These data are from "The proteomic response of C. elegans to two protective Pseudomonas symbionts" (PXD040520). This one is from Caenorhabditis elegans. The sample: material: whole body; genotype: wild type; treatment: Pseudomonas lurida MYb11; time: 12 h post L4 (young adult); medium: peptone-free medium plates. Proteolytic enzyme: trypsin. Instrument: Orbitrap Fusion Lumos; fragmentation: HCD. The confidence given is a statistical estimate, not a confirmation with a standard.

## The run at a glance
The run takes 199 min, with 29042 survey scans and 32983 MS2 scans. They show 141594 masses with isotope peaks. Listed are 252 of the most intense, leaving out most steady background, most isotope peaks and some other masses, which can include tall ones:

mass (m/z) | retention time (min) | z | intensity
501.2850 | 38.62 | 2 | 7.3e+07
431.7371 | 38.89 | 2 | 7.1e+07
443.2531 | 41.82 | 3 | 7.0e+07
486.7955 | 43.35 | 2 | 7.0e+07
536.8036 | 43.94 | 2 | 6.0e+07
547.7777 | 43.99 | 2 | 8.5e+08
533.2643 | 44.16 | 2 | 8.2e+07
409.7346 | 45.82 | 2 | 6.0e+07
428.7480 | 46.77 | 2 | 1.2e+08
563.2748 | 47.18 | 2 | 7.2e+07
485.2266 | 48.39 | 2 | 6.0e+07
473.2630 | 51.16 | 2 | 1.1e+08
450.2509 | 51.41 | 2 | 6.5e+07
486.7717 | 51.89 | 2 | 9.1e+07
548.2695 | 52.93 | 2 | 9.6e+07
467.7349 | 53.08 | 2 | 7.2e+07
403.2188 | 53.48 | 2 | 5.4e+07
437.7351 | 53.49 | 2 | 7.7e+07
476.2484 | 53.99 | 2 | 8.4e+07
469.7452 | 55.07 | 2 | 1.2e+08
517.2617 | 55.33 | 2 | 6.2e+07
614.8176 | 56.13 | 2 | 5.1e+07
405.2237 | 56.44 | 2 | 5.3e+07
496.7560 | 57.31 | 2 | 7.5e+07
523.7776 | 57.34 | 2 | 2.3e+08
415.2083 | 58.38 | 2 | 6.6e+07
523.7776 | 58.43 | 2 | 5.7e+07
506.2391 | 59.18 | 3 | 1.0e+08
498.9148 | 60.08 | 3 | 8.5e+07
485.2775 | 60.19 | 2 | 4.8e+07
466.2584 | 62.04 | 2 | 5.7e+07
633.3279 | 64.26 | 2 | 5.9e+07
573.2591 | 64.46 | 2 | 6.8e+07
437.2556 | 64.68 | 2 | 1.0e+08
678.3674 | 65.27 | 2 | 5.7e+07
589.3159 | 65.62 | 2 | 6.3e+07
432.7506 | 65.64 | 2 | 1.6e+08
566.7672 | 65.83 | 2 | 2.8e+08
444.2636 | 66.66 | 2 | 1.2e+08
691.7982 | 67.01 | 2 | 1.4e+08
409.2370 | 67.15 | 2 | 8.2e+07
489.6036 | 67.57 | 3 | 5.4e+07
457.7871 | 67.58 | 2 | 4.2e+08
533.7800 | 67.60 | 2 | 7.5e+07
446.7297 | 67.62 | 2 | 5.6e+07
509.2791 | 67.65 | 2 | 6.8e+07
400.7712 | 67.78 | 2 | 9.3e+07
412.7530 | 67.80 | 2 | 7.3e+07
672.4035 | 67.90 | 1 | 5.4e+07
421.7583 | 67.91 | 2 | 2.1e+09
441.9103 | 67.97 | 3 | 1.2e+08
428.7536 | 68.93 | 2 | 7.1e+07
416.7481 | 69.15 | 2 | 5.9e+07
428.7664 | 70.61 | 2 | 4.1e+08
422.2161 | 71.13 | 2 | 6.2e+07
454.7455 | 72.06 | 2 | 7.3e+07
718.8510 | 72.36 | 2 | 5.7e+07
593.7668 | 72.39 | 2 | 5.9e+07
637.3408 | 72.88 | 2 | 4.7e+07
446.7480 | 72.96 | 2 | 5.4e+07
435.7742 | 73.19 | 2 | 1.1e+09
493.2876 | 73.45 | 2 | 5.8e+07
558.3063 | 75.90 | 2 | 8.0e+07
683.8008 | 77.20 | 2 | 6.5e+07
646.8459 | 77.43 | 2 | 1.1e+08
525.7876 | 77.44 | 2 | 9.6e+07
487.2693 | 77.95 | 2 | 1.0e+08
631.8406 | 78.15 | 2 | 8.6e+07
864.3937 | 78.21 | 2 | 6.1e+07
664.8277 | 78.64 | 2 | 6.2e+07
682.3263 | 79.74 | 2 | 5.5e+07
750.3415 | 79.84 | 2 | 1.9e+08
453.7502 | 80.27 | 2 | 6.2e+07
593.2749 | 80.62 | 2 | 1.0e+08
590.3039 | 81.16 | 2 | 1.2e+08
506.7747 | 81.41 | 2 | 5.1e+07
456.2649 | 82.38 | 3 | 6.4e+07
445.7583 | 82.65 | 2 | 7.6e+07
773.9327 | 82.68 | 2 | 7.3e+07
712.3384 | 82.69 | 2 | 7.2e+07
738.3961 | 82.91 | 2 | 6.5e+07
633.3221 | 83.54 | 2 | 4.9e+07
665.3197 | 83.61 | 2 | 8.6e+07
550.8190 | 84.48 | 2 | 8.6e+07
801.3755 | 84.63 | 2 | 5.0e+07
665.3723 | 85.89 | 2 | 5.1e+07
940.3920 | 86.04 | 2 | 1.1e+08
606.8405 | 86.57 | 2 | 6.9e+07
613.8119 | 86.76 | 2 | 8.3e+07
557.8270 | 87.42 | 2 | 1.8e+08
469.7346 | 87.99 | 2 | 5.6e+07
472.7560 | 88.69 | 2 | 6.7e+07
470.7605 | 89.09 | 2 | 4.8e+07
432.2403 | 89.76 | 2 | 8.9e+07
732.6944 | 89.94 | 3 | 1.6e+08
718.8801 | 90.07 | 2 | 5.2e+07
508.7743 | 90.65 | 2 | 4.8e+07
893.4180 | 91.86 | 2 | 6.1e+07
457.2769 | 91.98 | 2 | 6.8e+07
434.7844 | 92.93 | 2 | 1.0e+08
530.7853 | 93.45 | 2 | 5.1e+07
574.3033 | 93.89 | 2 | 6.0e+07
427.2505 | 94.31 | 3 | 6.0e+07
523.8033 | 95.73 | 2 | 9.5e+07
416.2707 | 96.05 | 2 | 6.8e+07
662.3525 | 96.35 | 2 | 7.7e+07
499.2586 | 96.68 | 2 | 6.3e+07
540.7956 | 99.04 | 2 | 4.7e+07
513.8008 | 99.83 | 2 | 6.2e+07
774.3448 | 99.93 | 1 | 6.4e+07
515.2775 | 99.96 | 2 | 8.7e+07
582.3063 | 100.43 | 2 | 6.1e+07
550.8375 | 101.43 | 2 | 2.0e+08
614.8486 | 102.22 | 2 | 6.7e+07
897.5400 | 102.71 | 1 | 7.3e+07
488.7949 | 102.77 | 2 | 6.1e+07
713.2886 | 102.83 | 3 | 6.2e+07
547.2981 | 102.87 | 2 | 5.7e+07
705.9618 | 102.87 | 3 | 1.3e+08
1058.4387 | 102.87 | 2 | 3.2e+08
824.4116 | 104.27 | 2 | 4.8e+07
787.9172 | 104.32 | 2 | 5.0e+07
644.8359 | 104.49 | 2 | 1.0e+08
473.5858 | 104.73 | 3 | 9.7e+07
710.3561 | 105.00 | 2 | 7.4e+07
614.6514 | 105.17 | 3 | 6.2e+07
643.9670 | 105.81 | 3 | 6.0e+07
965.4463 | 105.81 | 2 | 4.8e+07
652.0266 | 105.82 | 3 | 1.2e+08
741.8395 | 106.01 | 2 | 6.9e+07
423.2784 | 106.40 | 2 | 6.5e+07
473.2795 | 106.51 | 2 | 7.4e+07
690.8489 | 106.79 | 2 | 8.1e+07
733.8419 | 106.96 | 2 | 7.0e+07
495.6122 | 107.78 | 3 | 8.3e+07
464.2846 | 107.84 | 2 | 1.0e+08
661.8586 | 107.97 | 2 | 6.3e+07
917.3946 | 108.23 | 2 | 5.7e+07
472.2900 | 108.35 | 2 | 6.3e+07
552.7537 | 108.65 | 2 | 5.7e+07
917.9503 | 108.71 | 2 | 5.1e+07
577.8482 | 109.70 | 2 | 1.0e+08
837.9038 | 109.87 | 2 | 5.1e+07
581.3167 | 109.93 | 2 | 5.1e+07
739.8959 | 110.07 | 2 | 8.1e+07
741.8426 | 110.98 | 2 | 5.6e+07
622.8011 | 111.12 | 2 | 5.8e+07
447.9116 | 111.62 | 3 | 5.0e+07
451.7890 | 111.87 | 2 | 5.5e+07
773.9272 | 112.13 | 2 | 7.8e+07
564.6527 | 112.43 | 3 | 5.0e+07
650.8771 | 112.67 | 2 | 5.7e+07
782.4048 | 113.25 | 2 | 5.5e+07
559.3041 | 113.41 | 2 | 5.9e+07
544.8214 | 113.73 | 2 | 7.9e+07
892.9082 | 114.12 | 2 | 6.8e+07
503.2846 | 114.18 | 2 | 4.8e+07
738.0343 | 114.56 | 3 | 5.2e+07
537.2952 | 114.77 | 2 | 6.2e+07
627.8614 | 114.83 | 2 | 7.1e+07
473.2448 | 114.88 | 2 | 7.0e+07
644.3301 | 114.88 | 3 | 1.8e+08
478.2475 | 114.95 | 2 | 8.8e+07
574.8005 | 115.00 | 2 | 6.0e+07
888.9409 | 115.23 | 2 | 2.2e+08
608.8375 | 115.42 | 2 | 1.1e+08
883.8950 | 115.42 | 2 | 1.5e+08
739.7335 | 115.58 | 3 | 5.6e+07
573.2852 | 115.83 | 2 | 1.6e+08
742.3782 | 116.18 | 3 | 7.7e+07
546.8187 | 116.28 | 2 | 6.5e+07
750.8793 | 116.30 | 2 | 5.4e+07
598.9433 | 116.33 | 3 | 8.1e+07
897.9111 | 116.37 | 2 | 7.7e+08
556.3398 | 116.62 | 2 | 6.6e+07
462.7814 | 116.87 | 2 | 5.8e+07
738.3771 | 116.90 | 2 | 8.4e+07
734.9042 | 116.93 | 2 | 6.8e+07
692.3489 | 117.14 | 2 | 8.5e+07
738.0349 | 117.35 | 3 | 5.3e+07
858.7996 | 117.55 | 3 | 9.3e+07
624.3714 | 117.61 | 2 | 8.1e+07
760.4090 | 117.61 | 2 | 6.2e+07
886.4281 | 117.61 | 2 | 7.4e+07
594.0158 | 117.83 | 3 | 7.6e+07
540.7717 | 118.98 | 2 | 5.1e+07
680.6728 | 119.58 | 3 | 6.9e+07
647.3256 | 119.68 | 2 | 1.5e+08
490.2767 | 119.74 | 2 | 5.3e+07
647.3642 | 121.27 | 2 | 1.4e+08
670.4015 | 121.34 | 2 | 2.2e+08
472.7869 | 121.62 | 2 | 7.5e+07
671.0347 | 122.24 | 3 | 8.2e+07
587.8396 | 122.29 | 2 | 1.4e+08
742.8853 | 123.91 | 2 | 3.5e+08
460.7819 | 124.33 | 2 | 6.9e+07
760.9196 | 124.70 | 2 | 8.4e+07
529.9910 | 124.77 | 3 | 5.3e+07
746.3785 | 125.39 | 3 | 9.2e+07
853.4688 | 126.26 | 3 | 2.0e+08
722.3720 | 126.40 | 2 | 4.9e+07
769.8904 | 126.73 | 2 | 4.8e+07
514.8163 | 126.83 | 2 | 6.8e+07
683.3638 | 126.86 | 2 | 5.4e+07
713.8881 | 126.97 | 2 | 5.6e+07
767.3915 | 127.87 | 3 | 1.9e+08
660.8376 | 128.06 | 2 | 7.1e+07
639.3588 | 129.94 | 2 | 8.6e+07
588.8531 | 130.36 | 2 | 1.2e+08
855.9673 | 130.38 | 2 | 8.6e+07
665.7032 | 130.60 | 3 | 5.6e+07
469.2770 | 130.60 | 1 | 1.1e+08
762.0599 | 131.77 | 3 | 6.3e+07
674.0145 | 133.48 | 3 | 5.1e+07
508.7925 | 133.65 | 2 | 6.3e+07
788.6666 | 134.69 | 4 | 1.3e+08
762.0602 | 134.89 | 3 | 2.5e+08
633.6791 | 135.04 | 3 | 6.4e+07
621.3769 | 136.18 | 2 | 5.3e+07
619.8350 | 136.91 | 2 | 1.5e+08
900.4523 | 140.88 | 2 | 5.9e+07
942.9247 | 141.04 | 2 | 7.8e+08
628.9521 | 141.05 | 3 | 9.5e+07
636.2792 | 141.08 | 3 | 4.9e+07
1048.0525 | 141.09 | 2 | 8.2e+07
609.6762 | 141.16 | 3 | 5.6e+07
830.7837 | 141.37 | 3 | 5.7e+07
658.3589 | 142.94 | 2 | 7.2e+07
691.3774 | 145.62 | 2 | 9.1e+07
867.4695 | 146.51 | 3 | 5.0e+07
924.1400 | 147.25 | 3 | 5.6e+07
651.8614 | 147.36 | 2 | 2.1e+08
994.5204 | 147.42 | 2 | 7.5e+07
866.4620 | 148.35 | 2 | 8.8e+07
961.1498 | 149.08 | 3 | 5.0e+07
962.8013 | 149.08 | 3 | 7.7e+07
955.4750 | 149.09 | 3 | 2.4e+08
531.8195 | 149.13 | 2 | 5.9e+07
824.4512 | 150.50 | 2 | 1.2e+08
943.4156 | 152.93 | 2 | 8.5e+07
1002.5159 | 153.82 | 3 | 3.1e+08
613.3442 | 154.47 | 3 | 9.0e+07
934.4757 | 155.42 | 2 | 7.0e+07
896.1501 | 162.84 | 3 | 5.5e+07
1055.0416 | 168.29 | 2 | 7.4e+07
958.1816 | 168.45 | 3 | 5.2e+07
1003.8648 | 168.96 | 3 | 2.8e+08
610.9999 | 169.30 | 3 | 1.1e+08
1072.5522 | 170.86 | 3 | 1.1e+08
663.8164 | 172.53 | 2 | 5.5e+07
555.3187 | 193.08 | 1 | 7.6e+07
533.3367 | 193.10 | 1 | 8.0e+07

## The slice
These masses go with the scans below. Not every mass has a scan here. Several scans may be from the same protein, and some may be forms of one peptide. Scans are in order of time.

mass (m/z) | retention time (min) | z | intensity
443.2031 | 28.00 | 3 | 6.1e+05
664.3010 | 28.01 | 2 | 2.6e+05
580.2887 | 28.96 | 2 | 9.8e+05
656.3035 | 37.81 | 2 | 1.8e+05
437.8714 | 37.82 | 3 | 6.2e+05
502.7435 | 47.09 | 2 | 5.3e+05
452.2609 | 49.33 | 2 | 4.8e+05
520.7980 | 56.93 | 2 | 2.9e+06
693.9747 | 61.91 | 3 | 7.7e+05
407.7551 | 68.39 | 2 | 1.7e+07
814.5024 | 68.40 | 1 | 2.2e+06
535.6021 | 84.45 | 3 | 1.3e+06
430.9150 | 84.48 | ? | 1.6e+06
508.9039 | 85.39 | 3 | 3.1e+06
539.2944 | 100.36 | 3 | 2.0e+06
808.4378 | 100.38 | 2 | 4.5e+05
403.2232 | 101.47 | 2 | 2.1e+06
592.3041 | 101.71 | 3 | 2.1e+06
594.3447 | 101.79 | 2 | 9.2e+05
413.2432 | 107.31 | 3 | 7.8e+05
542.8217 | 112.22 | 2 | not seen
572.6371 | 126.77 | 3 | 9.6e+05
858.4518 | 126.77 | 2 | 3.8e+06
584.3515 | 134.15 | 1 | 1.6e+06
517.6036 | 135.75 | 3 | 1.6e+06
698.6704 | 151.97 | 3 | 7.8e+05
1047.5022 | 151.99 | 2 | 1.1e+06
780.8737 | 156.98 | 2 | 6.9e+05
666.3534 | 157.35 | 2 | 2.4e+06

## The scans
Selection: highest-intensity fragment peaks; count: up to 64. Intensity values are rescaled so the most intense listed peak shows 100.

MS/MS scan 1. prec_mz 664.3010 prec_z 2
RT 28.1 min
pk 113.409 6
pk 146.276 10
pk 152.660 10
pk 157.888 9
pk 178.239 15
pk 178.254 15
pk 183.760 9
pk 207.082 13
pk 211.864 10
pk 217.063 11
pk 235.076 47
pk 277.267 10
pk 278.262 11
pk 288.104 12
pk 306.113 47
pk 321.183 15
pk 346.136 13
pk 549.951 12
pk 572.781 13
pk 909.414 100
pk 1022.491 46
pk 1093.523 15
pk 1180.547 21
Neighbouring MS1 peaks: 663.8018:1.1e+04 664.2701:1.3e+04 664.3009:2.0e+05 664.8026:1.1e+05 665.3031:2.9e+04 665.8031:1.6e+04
Matched peaks: 321.183 y3 +SSK | 909.414 y9 | 1022.491 y10 +I | 1093.523 y11 +A | 1180.547 y12 +S | 235.076 b2 +M(+15.99)S | 306.113 b3 +A | 217.063 b2-H2O | 288.104 b3-H2O | 207.082 a2
Candidate sequences: {"M(+15.99)SAIGSGSYHSSK": 0.90}

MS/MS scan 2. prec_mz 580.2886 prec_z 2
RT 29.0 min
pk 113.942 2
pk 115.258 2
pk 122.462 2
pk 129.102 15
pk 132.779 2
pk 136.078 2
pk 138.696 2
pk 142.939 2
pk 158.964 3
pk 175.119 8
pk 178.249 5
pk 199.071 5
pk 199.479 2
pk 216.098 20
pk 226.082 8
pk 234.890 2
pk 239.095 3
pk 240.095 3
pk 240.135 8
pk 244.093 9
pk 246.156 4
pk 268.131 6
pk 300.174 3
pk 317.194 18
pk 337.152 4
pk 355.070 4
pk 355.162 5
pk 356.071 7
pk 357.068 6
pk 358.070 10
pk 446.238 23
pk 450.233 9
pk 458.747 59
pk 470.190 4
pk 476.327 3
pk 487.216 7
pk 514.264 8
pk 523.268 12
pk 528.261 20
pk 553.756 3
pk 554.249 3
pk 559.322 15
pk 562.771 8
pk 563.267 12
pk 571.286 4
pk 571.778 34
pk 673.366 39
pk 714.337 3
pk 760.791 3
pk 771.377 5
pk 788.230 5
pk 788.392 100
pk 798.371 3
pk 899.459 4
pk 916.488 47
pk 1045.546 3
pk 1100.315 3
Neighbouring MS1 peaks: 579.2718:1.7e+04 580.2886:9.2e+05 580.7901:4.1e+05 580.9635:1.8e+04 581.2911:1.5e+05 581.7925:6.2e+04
Matched peaks: 175.119 y1 +R | 246.156 y2 +A | 317.194 y3 +A | 446.238 y4 +E | 559.322 y5 +L | 673.366 y6 +N | 788.392 y7 +D | 916.488 y8 +K | 458.747 y8²⁺ | 523.268 y9²⁺ +E | 244.093 b2 +NE | 487.216 b4 +KD | 714.337 b6 +NL | 899.459 y8-NH3 | 450.233 y8-NH3²⁺ | 514.264 y9-H2O²⁺ | 226.082 b2-H2O | 355.162 b3-NH3 | 470.190 b4-NH3 | 216.098 a2 | 571.286 prec-H2O²⁺ | 571.778 prec-NH3²⁺
Candidate sequences: {"NEKDNLEAAR": 0.99}

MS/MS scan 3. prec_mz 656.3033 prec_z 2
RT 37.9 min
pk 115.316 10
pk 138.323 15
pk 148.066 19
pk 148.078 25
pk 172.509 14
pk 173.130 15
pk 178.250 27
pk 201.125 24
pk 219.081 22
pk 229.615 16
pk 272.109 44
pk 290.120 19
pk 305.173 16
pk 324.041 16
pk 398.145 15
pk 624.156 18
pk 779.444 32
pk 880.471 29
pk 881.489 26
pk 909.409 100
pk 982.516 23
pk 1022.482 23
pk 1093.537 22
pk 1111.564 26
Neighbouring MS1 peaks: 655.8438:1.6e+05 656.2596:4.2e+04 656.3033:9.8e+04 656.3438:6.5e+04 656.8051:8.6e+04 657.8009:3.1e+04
Compared with scan 1, this peptide measures about 16.00 Da lighter. Recurring here: that scan's y9, y10 and y11. Moved by the same mass: scan 1's b2 to 219.081, b3 to 290.120.
Matched peaks: 909.409 y9 | 1022.482 y10 +I | 1093.537 y11 +A | 219.081 b2 +MS | 290.120 b3 +A | 272.109 b3-H2O
Candidate sequences: {"MSAIGSGSYHSSK": 0.90}

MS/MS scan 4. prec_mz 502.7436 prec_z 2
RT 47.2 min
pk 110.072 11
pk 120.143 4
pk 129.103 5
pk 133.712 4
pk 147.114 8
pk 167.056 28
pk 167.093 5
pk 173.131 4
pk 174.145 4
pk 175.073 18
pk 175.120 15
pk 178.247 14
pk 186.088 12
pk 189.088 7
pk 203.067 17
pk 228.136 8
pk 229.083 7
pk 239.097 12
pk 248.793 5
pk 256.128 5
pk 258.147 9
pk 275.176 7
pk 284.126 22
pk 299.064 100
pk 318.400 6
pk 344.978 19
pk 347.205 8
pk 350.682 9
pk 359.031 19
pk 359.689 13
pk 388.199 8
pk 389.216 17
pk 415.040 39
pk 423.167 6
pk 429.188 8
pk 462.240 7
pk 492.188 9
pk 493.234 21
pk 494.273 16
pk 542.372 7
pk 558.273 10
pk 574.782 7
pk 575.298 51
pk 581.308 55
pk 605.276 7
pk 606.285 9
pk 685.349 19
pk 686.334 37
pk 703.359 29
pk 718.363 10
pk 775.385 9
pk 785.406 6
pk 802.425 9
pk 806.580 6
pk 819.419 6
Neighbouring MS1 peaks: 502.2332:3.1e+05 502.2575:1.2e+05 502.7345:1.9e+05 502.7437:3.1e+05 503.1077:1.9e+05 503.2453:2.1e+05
Matched peaks: 147.114 y1 +K | 275.176 y2 +Q | 389.216 y3 +N | 575.298 y4 +W | 703.359 y5 +Q | 802.425 y6 +V | 203.067 b2 +DS | 129.103 y1-H2O | 258.147 y2-NH3 | 558.273 y4-NH3 | 686.334 y5-NH3 | 785.406 y6-NH3 | 284.126 b3-H2O | 175.073 a2 | 429.188 int(QWN)
Candidate sequences: {"DSVQWNQK": 0.99}

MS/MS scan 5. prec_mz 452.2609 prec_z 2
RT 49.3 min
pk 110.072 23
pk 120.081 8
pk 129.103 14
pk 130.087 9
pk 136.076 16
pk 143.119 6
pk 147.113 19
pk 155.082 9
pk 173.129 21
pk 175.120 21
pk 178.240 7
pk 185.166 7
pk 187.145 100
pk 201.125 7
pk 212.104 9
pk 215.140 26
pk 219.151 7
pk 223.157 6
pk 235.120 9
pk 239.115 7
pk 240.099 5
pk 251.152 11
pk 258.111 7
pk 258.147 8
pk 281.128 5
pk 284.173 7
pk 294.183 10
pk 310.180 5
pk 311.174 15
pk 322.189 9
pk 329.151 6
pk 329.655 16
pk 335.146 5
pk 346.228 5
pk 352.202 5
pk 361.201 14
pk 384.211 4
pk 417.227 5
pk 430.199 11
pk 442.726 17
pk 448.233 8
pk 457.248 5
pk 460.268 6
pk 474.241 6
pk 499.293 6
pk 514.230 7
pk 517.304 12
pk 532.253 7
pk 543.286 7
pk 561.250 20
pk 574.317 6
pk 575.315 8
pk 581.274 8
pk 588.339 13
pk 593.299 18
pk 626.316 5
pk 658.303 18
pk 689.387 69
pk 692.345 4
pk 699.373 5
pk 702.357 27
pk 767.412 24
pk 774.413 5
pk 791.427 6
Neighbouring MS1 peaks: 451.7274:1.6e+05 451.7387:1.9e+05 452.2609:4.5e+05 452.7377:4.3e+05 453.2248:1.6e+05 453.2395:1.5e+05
Matched peaks: 147.113 y1 +K | 517.304 y4 +EQI | 588.339 y5 +A | 689.387 y6 +T | 215.140 b2 +TL | 129.103 y1-H2O | 130.087 y1-NH3 | 499.293 y4-H2O | 626.316 b6-H2O | 187.145 a2 | 430.199 int(TAEQ)
Candidate sequences: {"TLTAEQIK": 0.95}

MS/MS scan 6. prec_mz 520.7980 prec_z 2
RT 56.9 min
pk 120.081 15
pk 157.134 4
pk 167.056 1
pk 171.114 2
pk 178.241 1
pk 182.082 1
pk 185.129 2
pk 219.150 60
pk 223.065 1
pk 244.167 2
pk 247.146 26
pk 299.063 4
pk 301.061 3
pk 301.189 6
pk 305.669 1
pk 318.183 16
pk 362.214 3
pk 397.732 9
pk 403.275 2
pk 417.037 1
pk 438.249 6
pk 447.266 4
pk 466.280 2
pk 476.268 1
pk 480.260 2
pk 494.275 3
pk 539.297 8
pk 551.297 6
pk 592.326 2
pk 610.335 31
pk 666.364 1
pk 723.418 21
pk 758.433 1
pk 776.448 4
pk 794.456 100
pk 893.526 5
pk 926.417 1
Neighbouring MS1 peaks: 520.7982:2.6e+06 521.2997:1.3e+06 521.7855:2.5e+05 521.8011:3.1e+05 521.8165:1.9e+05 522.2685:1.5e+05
Matched peaks: 244.167 y2 +PK | 301.189 y3 +G | 438.249 y4 +H | 539.297 y5 +T | 610.335 y6 +A | 305.669 y6²⁺ | 723.418 y7 +I | 362.214 y7²⁺ | 794.456 y8 +A | 397.732 y8²⁺ | 893.526 y9 +V | 447.266 y9²⁺ | 247.146 b2 +FV | 318.183 b3 +A | 592.326 y6-H2O | 776.448 y8-H2O | 219.150 a2 | 157.134 int(AI-CO) | 171.114 int(VA) | 185.129 int(AI) | 120.081 F immonium
Candidate sequences: {"FVAIATHGPK": 0.99}

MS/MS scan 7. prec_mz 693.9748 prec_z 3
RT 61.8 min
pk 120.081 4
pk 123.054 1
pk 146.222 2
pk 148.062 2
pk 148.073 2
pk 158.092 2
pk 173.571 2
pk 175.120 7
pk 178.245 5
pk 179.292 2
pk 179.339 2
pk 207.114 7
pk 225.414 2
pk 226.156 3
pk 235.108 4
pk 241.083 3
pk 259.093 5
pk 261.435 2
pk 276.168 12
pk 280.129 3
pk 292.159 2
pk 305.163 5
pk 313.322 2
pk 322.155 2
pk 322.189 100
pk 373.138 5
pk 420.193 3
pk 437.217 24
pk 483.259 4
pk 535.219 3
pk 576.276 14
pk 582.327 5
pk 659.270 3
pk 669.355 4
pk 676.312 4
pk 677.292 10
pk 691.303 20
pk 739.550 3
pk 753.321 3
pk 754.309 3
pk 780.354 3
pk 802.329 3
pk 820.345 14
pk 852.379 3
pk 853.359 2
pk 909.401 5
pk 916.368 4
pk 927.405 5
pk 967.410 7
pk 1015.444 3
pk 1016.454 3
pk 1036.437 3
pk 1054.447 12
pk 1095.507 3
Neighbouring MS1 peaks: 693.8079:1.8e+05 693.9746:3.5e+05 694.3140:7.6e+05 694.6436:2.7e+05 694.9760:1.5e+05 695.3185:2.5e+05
Matched peaks: 175.120 y1 +R | 276.168 y2 +T | 576.276 y5 +GQD | 691.303 y6 +D | 820.345 y7 +E | 967.410 y8 +F | 1054.447 y9 +S | 927.405 b8 | 158.092 y1-NH3 | 280.129 y5-NH3²⁺ | 802.329 y7-H2O | 1036.437 y9-H2O | 780.354 b7-H2O | 909.401 b8-H2O | 1095.507 b10-H2O | 483.259 int(EPKQ) | 582.327 int(PKQEV) | 669.355 int(PKQEVS) | 120.081 F immonium
Candidate sequences: {"EGEEPKQEVSFEDGQDTR": 0.85}

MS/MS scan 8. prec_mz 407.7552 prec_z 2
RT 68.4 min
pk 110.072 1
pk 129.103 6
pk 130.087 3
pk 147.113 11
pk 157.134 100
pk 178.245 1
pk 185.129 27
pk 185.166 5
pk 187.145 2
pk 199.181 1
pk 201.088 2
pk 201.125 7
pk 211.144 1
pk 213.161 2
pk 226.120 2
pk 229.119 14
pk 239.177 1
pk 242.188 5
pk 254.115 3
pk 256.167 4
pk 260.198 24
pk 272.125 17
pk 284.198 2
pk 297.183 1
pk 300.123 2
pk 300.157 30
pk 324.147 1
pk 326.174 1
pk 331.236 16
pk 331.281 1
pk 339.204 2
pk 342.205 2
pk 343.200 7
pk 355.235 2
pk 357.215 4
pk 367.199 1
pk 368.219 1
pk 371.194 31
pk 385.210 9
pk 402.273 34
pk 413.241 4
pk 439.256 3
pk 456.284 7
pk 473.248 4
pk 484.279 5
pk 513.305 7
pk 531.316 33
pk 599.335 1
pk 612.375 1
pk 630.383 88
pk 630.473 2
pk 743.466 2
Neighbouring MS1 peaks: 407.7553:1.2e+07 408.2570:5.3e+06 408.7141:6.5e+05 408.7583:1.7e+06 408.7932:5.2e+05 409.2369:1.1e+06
Matched peaks: 147.113 y1 +K | 260.198 y2 +L | 331.236 y3 +A | 402.273 y4 +A | 531.316 y5 +E | 630.383 y6 +V | 743.466 y7 +I | 185.129 b2 +AI | 284.198 b3 +V | 413.241 b4 +E | 484.279 b5 +A | 129.103 y1-H2O | 130.087 y1-NH3 | 242.188 y2-H2O | 513.305 y5-H2O | 612.375 y6-H2O | 157.134 a2 | 456.284 a5 | 185.166 int(IV-CO) | 201.088 int(EA) | 201.125 int(VE-CO) | 213.161 int(IV) | 229.119 int(VE) | 254.115 int(EAA-H2O) | 256.167 int(AAL) | 272.125 int(EAA) | 300.157 int(VEA) | 342.205 int(IVE) | 371.194 int(VEAA) | 385.210 int(EAAL)
Candidate sequences: {"AIVEAALK": 0.99}

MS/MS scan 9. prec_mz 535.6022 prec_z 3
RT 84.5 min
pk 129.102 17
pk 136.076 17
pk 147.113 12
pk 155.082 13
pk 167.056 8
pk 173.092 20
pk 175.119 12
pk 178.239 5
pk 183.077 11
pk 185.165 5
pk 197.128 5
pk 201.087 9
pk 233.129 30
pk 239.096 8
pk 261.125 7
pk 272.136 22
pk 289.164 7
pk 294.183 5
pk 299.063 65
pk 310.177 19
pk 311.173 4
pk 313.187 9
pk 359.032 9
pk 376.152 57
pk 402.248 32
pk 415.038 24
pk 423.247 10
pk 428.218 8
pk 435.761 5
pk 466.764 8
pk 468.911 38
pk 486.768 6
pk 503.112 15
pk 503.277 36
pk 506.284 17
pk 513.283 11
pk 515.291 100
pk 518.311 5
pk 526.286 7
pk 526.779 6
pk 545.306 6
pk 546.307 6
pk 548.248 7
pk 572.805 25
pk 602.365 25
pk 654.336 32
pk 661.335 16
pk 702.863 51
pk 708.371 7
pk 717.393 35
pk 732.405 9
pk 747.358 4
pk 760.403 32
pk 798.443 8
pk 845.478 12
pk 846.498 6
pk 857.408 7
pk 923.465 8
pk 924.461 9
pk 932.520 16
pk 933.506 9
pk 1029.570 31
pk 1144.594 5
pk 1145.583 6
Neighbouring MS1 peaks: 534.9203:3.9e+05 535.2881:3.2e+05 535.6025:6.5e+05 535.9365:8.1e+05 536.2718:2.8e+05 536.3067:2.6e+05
Matched peaks: 175.119 y1 +R | 289.164 y2 +N | 402.248 y3 +L | 602.365 y5 +SI | 717.393 y6 +D | 423.247 y7²⁺ +K | 932.520 y8 +S | 466.764 y8²⁺ | 1029.570 y9 +P | 515.291 y9²⁺ | 1144.594 y10 +D | 572.805 y10²⁺ | 654.336 y11²⁺ +Y | 702.863 y12²⁺ +P | 468.911 y12³⁺ | 201.087 b2 +EA | 272.136 y2-NH3 | 506.284 y9-H2O²⁺ | 183.077 b2-H2O | 173.092 a2 | 233.129 int(PY-CO) | 261.125 int(PY) | 313.187 int(PSK) | 376.152 int(PYD) | 428.218 int(DPSK) | 136.076 Y immonium
Candidate sequences: {"EAPYDPSKDSILNR": 0.99}

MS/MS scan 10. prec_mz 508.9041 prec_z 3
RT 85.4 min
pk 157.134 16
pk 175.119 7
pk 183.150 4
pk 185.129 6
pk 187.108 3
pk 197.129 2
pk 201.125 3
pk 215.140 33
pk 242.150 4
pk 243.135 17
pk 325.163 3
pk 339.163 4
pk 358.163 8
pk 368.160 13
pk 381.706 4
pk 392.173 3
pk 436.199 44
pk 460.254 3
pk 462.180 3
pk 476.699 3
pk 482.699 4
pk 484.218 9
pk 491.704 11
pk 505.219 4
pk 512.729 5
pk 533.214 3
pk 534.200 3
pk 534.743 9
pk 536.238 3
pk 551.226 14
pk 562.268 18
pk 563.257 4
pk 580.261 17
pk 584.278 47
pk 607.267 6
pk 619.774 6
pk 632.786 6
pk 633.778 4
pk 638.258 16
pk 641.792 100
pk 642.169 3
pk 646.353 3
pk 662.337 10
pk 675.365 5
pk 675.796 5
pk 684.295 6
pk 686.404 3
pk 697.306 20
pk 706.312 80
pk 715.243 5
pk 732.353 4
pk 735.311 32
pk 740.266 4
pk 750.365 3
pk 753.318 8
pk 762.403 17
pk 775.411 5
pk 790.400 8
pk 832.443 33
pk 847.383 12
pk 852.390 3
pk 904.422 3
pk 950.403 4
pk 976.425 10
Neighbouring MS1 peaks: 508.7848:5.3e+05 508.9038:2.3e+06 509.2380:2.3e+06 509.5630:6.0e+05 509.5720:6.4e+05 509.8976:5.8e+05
Matched peaks: no ion series assigned
Candidate sequences: not identified

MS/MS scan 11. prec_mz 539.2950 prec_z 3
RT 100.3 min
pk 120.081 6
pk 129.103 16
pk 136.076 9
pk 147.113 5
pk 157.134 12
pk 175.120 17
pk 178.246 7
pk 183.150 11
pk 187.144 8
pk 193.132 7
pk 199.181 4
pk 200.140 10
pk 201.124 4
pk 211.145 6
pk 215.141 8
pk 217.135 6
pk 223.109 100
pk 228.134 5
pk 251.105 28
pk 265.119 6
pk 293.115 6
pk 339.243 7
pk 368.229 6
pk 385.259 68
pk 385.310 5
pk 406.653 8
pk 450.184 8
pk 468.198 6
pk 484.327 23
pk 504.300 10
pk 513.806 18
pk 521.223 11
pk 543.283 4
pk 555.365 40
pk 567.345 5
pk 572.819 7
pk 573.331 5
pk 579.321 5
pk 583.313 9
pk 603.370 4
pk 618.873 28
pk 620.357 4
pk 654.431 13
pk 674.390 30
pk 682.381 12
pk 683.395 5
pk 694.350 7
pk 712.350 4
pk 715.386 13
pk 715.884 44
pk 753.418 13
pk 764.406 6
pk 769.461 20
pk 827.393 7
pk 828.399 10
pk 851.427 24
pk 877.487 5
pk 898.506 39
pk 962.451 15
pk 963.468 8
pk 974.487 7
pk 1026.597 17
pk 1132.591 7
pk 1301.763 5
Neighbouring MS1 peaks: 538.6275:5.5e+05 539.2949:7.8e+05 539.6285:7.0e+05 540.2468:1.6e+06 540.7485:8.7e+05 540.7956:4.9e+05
Matched peaks: 175.120 y1 +R | 385.259 y3 +PI | 193.132 y3²⁺ | 484.327 y4 +V | 555.365 y5 +A | 654.431 y6 +V | 769.461 y7 +D | 898.506 y8 +E | 1026.597 y9 +K | 513.806 y9²⁺ | 618.873 y11²⁺ +PL | 683.395 y12²⁺ +E | 251.105 b2 +SY | 962.451 b8 | 368.229 y3-NH3 | 674.390 y12-H2O²⁺ | 223.109 a2 | 183.150 int(PL-CO) | 211.145 int(PL) | 265.119 int(YE-CO) | 293.115 int(YE) | 339.243 int(PLK) | 583.313 int(PLKED) | 682.381 int(PLKEDV) | 136.076 Y immonium
Candidate sequences: {"SYEPLKEDVAVPIR": 0.99}

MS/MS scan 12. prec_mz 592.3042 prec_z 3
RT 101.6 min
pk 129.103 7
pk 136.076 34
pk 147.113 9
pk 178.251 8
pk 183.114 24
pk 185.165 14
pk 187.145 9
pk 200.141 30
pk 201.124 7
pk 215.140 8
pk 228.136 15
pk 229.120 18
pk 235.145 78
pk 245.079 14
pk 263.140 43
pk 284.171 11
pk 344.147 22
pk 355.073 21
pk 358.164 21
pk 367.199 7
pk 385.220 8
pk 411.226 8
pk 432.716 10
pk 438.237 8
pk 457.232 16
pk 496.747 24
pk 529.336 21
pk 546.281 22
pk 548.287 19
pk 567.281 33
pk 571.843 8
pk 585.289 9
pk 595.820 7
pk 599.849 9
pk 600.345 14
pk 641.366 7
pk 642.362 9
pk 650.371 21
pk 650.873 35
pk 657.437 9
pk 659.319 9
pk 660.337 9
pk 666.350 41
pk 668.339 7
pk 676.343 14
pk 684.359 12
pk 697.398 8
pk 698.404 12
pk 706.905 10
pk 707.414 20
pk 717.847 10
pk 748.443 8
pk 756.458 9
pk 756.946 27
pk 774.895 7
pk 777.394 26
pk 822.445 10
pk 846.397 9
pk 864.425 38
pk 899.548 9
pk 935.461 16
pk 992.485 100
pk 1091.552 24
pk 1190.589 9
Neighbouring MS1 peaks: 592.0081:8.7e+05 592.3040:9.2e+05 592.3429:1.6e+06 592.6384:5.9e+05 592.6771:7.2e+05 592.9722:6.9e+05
Matched peaks: 147.113 y1 +K | 284.171 y2 +H | 385.220 y3 +T | 548.287 y4 +Y | 676.343 y5 +Q | 777.394 y6 +T | 864.425 y7 +S | 432.716 y7²⁺ | 935.461 y8 +A | 992.485 y9 +G | 496.747 y9²⁺ | 1091.552 y10 +V | 546.281 y10²⁺ | 595.820 y11²⁺ +V | 660.337 y12²⁺ +E | 717.847 y13²⁺ +D | 228.136 b2 +QV | 585.289 b5 +LDE | 684.359 b6 +V | 129.103 y1-H2O | 659.319 y5-NH3 | 438.237 b4-H2O | 567.281 b5-H2O | 666.350 b6-H2O | 822.445 b8-H2O | 200.141 a2 | 201.124 int(LD-CO) | 229.120 int(LD) | 245.079 int(DE) | 344.147 int(DEV) | 358.164 int(LDE) | 457.232 int(VLDE) | 136.076 Y immonium
Candidate sequences: {"QVLDEVVGASTQYTHK": 0.99}

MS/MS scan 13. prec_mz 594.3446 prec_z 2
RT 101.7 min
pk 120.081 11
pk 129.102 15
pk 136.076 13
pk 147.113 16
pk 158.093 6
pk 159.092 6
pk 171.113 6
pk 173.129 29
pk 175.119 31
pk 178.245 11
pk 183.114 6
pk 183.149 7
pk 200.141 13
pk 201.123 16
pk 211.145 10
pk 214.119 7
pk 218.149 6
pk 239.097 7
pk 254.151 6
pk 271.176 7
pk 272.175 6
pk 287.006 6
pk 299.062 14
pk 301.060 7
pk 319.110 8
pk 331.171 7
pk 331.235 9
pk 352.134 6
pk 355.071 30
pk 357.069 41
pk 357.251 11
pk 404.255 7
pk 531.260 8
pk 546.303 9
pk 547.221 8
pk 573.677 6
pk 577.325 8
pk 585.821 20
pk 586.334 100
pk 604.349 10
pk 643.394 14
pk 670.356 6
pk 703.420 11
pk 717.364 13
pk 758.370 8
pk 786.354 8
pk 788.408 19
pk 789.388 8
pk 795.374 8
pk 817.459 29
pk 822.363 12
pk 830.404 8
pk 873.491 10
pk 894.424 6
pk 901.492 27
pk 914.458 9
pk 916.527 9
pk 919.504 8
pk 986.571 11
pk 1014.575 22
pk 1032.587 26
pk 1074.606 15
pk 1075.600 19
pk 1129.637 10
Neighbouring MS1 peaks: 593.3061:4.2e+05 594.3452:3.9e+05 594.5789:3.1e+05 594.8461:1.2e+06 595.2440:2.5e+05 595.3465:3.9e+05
Matched peaks: 147.113 y1 +K | 218.149 y2 +A | 331.235 y3 +I | 604.349 y5 +C(+57.02)I | 703.420 y6 +V | 817.459 y7 +N | 916.527 y8 +V | 1074.606 y10 +GT | 171.113 b2 +IG | 129.102 y1-H2O | 200.141 y2-H2O | 201.123 y2-NH3 | 254.151 b3-H2O
Candidate sequences: {"IGTVNVC(+57.02)IIAK": 0.99}

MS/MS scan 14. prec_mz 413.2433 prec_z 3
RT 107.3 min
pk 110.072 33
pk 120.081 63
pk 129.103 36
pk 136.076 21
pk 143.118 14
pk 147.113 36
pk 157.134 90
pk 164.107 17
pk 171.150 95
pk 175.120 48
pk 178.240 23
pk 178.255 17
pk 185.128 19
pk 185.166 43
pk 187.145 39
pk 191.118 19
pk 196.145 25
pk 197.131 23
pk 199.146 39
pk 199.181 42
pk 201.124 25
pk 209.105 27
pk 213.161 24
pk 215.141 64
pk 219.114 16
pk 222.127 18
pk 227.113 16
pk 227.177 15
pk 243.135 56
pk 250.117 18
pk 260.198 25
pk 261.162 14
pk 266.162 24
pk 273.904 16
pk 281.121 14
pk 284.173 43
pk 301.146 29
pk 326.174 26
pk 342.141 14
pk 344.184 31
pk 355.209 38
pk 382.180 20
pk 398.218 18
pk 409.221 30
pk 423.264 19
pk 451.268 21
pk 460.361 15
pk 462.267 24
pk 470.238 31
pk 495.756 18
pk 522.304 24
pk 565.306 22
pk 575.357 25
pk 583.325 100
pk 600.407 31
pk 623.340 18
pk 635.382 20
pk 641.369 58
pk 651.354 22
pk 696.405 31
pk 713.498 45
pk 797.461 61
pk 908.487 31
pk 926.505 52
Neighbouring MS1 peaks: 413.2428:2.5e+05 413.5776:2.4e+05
Matched peaks: 147.113 y1 +K | 284.173 y2 +H | 355.209 y3 +A | 470.238 y4 +D | 583.325 y5 +L | 696.405 y6 +I | 797.461 y7 +T | 926.505 y8 +E | 199.146 b2 +VV | 129.103 y1-H2O | 266.162 y2-H2O | 227.113 y4-NH3²⁺ | 565.306 y5-H2O | 908.487 y8-H2O | 423.264 b4-H2O | 171.150 a2 | 326.174 int(LET-H2O) | 344.184 int(LET) | 110.072 H immonium
Candidate sequences: {"VVLETILDAHK": 0.99}

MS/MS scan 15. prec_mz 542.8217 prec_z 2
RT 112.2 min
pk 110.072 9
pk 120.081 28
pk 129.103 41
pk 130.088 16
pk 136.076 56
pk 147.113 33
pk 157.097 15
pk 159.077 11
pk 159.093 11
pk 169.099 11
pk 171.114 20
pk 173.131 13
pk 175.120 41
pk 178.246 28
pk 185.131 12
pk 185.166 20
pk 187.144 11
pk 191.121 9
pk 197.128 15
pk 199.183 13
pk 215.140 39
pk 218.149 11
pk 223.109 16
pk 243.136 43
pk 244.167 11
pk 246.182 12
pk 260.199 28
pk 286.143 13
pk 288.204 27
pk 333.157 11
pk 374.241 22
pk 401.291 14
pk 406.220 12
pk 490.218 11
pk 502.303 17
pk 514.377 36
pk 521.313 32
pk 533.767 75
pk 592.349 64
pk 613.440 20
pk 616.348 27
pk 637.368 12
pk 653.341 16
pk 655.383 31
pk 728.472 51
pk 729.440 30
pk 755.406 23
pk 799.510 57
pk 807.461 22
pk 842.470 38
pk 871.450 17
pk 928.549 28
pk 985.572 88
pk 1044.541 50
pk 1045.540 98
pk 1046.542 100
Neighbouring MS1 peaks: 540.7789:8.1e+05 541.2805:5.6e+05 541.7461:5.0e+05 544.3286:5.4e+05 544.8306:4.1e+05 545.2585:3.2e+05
Matched peaks: 175.120 y1 +R | 288.204 y2 +L | 401.291 y3 +I | 514.377 y4 +L | 613.440 y5 +V | 728.472 y6 +D | 799.510 y7 +A | 928.549 y8 +E | 985.572 y9 +G | 157.097 b2 +VG | 286.143 b3 +E | 129.103 a2
Candidate sequences: {"VGEADVLILR": 0.99}

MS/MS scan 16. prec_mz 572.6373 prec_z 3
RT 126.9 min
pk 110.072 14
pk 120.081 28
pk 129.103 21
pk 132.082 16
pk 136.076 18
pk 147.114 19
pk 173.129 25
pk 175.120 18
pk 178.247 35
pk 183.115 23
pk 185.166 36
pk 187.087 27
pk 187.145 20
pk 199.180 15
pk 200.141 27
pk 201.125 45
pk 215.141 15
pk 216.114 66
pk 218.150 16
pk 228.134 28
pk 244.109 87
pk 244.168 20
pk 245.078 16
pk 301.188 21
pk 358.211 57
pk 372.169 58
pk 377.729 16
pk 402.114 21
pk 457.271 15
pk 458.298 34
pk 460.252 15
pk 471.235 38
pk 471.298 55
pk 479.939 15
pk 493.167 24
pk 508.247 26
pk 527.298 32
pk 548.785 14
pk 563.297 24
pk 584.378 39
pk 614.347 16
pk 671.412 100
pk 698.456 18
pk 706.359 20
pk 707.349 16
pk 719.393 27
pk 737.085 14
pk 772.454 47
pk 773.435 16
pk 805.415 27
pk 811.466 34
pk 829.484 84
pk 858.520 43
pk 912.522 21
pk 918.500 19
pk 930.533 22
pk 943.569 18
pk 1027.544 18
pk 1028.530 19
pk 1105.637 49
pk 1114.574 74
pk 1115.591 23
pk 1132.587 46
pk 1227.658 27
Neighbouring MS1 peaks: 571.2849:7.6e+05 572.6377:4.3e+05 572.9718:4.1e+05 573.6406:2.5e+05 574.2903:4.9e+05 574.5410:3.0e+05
Matched peaks: 147.114 y1 +K | 244.168 y2 +P | 301.188 y3 +G | 358.211 y4 +G | 471.298 y5 +I | 584.378 y6 +L | 671.412 y7 +S | 772.454 y8 +T | 829.484 y9 +G | 930.533 y10 +T | 1132.587 y12 +SD | 244.109 b2 +GW | 372.169 b3 +Q | 471.235 b4 +V | 129.103 y1-H2O | 377.729 y8-H2O²⁺ | 811.466 y9-H2O | 912.522 y10-H2O | 1027.544 y11-H2O | 1028.530 y11-NH3 | 1114.574 y12-H2O | 1227.658 y13-H2O | 216.114 a2 | 173.129 int(IS-CO) | 183.115 int(IS-H2O) | 200.141 int(QV-CO) | 201.125 int(IS) | 228.134 int(QV) | 527.298 int(WQVI)
Candidate sequences: {"GWQVISDTGTSLIGGPK": 0.99}

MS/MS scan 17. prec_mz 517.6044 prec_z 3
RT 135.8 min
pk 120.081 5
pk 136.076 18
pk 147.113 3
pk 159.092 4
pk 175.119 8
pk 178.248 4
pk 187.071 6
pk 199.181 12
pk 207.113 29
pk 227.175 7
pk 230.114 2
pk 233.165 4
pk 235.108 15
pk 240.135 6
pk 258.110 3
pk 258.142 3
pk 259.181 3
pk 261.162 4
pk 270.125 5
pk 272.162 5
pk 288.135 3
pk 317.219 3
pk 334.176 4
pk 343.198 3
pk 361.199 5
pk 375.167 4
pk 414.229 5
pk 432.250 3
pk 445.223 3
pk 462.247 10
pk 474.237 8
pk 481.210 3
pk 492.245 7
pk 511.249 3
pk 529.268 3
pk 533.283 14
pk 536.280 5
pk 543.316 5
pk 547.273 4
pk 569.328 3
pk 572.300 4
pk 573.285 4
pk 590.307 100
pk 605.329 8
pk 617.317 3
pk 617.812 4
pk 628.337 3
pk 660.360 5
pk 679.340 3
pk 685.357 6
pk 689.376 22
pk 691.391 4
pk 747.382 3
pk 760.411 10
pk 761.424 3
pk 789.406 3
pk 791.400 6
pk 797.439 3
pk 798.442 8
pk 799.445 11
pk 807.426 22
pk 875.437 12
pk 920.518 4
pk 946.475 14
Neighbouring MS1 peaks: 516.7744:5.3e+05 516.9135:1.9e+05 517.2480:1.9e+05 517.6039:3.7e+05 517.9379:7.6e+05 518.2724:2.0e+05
Matched peaks: 175.119 y1 +R | 361.199 y2 +W | 462.247 y3 +T | 533.283 y4 +A | 590.307 y5 +G | 689.376 y6 +V | 760.411 y7 +A | 875.437 y8 +D | 946.475 y9 +A | 235.108 b2 +AY | 334.176 b3 +V | 492.245 b5 +SA | 605.329 b6 +I | 791.400 b8 +AD | 445.223 y3-NH3 | 258.142 y4-H2O²⁺ | 572.300 y5-H2O | 474.237 b5-H2O | 207.113 a2 | 187.071 int(AD) | 230.114 int(GAT) | 258.110 int(ADA) | 270.125 int(TW-H2O) | 272.162 int(SAI) | 288.135 int(TW) | 343.198 int(SAIA) | 136.076 Y immonium | 159.092 W immonium
Candidate sequences: {"AYVSAIADAVGATWR": 0.99}

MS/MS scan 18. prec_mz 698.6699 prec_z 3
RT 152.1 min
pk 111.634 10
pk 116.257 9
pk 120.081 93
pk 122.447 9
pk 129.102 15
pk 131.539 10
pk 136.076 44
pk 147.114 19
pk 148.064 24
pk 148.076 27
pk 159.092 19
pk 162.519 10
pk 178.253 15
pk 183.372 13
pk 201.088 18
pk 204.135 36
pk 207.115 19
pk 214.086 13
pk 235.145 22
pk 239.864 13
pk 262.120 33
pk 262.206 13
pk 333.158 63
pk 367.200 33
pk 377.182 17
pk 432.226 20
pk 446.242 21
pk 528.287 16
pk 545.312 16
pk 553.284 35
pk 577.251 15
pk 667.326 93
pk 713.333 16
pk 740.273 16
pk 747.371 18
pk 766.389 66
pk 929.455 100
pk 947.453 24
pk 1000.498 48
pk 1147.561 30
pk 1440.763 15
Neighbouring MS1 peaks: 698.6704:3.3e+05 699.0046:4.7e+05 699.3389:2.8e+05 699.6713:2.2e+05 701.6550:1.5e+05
Matched peaks: 147.114 y1 +K | 204.135 y2 +G | 367.200 y3 +Y | 553.284 y4 +W | 667.326 y5 +N | 766.389 y6 +V | 929.455 y7 +Y | 1000.498 y8 +A | 1147.561 y9 +F | 262.120 b2 +FN | 333.158 b3 +A | 446.242 b4 +I | 545.312 b5 +V | 747.371 b7 +SD | 947.453 b9 +AE | 129.102 y1-H2O | 528.287 b5-NH3 | 201.088 int(AE) | 377.182 int(YVN) | 120.081 F immonium | 136.076 Y immonium | 159.092 W immonium
Candidate sequences: {"FNAIVSDAEFAYVNWYGK": 0.99}

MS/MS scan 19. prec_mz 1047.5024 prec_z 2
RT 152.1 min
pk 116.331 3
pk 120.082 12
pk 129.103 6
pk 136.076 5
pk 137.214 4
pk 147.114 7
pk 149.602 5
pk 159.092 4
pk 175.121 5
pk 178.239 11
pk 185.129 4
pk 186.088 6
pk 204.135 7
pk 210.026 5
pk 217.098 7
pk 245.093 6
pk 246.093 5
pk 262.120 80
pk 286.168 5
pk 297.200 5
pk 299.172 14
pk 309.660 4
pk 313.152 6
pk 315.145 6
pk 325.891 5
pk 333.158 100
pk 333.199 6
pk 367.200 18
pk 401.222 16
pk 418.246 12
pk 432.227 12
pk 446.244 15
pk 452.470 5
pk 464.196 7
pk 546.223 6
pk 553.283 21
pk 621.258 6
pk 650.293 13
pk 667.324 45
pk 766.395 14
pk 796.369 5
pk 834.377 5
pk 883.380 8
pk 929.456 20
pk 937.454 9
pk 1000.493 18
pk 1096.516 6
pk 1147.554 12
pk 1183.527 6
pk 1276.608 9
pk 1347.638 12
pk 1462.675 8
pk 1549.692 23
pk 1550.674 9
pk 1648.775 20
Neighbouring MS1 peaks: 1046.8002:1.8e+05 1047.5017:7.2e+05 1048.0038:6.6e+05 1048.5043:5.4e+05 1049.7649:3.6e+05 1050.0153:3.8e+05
Same neutral mass as scan 18, at another charge and at about the same time. Shared peaks include scan 18's y2, y3, y4, y5, y6, y7, y8 and y9.
Matched peaks: 147.114 y1 +K | 204.135 y2 +G | 367.200 y3 +Y | 553.283 y4 +W | 667.324 y5 +N | 766.395 y6 +V | 929.456 y7 +Y | 1000.493 y8 +A | 1147.554 y9 +F | 1276.608 y10 +E | 1347.638 y11 +A | 1462.675 y12 +D | 1549.692 y13 +S | 1648.775 y14 +V | 262.120 b2 +FN | 333.158 b3 +A | 446.244 b4 +I | 129.103 y1-H2O | 650.293 y5-NH3 | 245.093 b2-NH3 | 315.145 b3-H2O | 418.246 a4 | 185.129 int(AI) | 186.088 int(NA) | 299.172 int(NAI) | 464.196 int(NWY) | 120.082 F immonium | 136.076 Y immonium | 159.092 W immonium
Candidate sequences: {"FNAIVSDAEFAYVNWYGK": 0.99}

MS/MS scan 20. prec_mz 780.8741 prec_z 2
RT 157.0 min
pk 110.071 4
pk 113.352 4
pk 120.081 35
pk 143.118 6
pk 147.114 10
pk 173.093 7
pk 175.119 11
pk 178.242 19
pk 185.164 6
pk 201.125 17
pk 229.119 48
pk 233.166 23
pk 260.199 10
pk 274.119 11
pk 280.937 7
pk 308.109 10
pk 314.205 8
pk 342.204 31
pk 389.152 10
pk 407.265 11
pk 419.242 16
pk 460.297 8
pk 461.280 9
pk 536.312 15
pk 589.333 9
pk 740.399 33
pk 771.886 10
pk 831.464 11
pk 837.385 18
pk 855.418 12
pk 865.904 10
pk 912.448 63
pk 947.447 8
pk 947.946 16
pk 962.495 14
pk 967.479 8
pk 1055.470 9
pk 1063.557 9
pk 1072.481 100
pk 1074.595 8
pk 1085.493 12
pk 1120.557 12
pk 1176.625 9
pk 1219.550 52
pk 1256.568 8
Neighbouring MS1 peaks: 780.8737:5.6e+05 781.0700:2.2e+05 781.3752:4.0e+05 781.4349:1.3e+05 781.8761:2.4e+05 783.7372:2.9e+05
Matched peaks: 147.114 y1 +K | 260.199 y2 +L | 407.265 y3 +F | 536.312 y4 +E | 740.399 y6 +GF | 855.418 y7 +D | 912.448 y8 +G | 1072.481 y9 +C(+57.02) | 1219.550 y10 +F | 229.119 b2 +LD | 342.204 b3 +L | 1055.470 y9-NH3 | 201.125 a2 | 314.205 a3 | 308.109 int(FC(+57.02)) | 120.081 F immonium
Candidate sequences: {"LDLFC(+57.02)GDGFEFLK": 0.99}

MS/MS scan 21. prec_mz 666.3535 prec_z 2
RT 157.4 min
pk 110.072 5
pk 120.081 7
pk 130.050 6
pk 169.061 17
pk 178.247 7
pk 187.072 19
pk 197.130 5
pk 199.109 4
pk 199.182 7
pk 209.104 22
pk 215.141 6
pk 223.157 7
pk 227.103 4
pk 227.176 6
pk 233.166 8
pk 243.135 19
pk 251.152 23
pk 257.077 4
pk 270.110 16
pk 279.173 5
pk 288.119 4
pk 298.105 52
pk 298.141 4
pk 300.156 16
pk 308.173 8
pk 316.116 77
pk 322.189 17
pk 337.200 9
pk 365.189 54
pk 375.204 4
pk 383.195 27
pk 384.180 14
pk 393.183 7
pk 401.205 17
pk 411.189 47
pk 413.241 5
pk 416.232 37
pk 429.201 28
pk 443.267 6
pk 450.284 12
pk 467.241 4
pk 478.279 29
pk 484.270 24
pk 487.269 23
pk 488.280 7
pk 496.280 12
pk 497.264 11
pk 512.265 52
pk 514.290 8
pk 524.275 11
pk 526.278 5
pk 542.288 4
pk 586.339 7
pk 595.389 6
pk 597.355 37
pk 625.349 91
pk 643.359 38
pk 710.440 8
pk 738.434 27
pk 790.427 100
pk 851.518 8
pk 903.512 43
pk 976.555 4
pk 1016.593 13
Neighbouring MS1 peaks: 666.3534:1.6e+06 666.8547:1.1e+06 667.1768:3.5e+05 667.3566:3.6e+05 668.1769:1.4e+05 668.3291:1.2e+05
Matched peaks: 279.173 y2 +IF | 416.232 y3 +H | 487.269 y4 +A | 586.339 y5 +V | 643.359 y6 +G | 790.427 y7 +F | 903.512 y8 +I | 1016.593 y9 +L | 187.072 b2 +EG | 316.116 b3 +E | 429.201 b4 +L | 542.288 b5 +I | 169.061 b2-H2O | 298.105 b3-H2O | 411.189 b4-H2O | 524.275 b5-H2O | 288.119 a3 | 401.205 a4 | 514.290 a5 | 199.182 int(LI-CO) | 209.104 int(AH) | 215.141 int(EL-CO) | 223.157 int(HI-CO) | 227.176 int(LI) | 243.135 int(EL) | 251.152 int(HI) | 300.156 int(GEL) | 308.173 int(VAH) | 322.189 int(AHI) | 375.204 int(FGVA) | 413.241 int(GELI) | 110.072 H immonium | 120.081 F immonium
Candidate sequences: {"EGELIFGVAHIF": 0.99}

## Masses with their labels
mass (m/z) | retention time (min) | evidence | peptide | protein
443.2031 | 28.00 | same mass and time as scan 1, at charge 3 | M(+15.99)SAIGSGSYHSSK | asp-2
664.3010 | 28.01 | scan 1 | M(+15.99)SAIGSGSYHSSK | asp-2
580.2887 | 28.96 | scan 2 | NEKDNLEAAR | grl-16
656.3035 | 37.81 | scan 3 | MSAIGSGSYHSSK | asp-2
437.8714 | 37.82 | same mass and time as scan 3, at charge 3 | MSAIGSGSYHSSK | asp-2
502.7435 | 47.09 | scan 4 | DSVQWNQK | dylt-1
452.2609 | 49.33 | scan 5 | TLTAEQIK | spds-1
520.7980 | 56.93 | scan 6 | FVAIATHGPK | elo-1
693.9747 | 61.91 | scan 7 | EGEEPKQEVSFEDGQDTR | vig-1
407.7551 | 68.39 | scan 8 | AIVEAALK | grl-16
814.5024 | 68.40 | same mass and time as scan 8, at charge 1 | AIVEAALK | grl-16
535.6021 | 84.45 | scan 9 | EAPYDPSKDSILNR | vha-9
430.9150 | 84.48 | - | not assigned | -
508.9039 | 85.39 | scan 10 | not assigned | -
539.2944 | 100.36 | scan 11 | SYEPLKEDVAVPIR | dbt-1
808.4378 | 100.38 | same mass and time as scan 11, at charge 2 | SYEPLKEDVAVPIR | dbt-1
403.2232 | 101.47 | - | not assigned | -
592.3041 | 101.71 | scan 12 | QVLDEVVGASTQYTHK | dylt-1
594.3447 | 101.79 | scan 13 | IGTVNVC(+57.02)IIAK | ZK1098.4
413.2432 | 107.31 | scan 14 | VVLETILDAHK | ZK1098.4
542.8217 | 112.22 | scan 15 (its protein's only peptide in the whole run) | VGEADVLILR | lim-8 (rests on one peptide)
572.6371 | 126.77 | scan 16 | GWQVISDTGTSLIGGPK | asp-2
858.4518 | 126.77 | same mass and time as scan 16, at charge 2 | GWQVISDTGTSLIGGPK | asp-2
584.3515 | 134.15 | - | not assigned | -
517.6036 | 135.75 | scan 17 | AYVSAIADAVGATWR | asp-2
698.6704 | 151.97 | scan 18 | FNAIVSDAEFAYVNWYGK | grl-16
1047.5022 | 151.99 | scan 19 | FNAIVSDAEFAYVNWYGK | grl-16
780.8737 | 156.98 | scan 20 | LDLFC(+57.02)GDGFEFLK | spds-1
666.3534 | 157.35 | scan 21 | EGELIFGVAHIF | rps-14

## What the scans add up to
- Scans 1, 3, 16 and 17: 3 peptides of Peptidase A1 domain-containing protein (asp-2, Q86NE0). These scans cover residues 295-339 of its 429 residues.
- Scans 2, 8, 18 and 19: 3 peptides of Ground-like domain-containing protein (grl-16, H2L083). These scans cover residues 388-405 and 419-436 of its 453 residues.
- Scans 4 and 12: 2 peptides of DYnein Light chain (Tctex type) (dylt-1, Q19416). These scans cover residues 14-37 of its 106 residues.
- Scans 5 and 20: 2 peptides of PABS domain-containing protein (spds-1, B4E3X6). These scans cover residues 164-176 and 332-339 of its 366 residues.
- Scans 13 and 14: 2 peptides of Translation initiation factor eIF2B subunit alpha (ZK1098.4, P34604). These scans cover residues 137-147 and 214-224 of its 305 residues.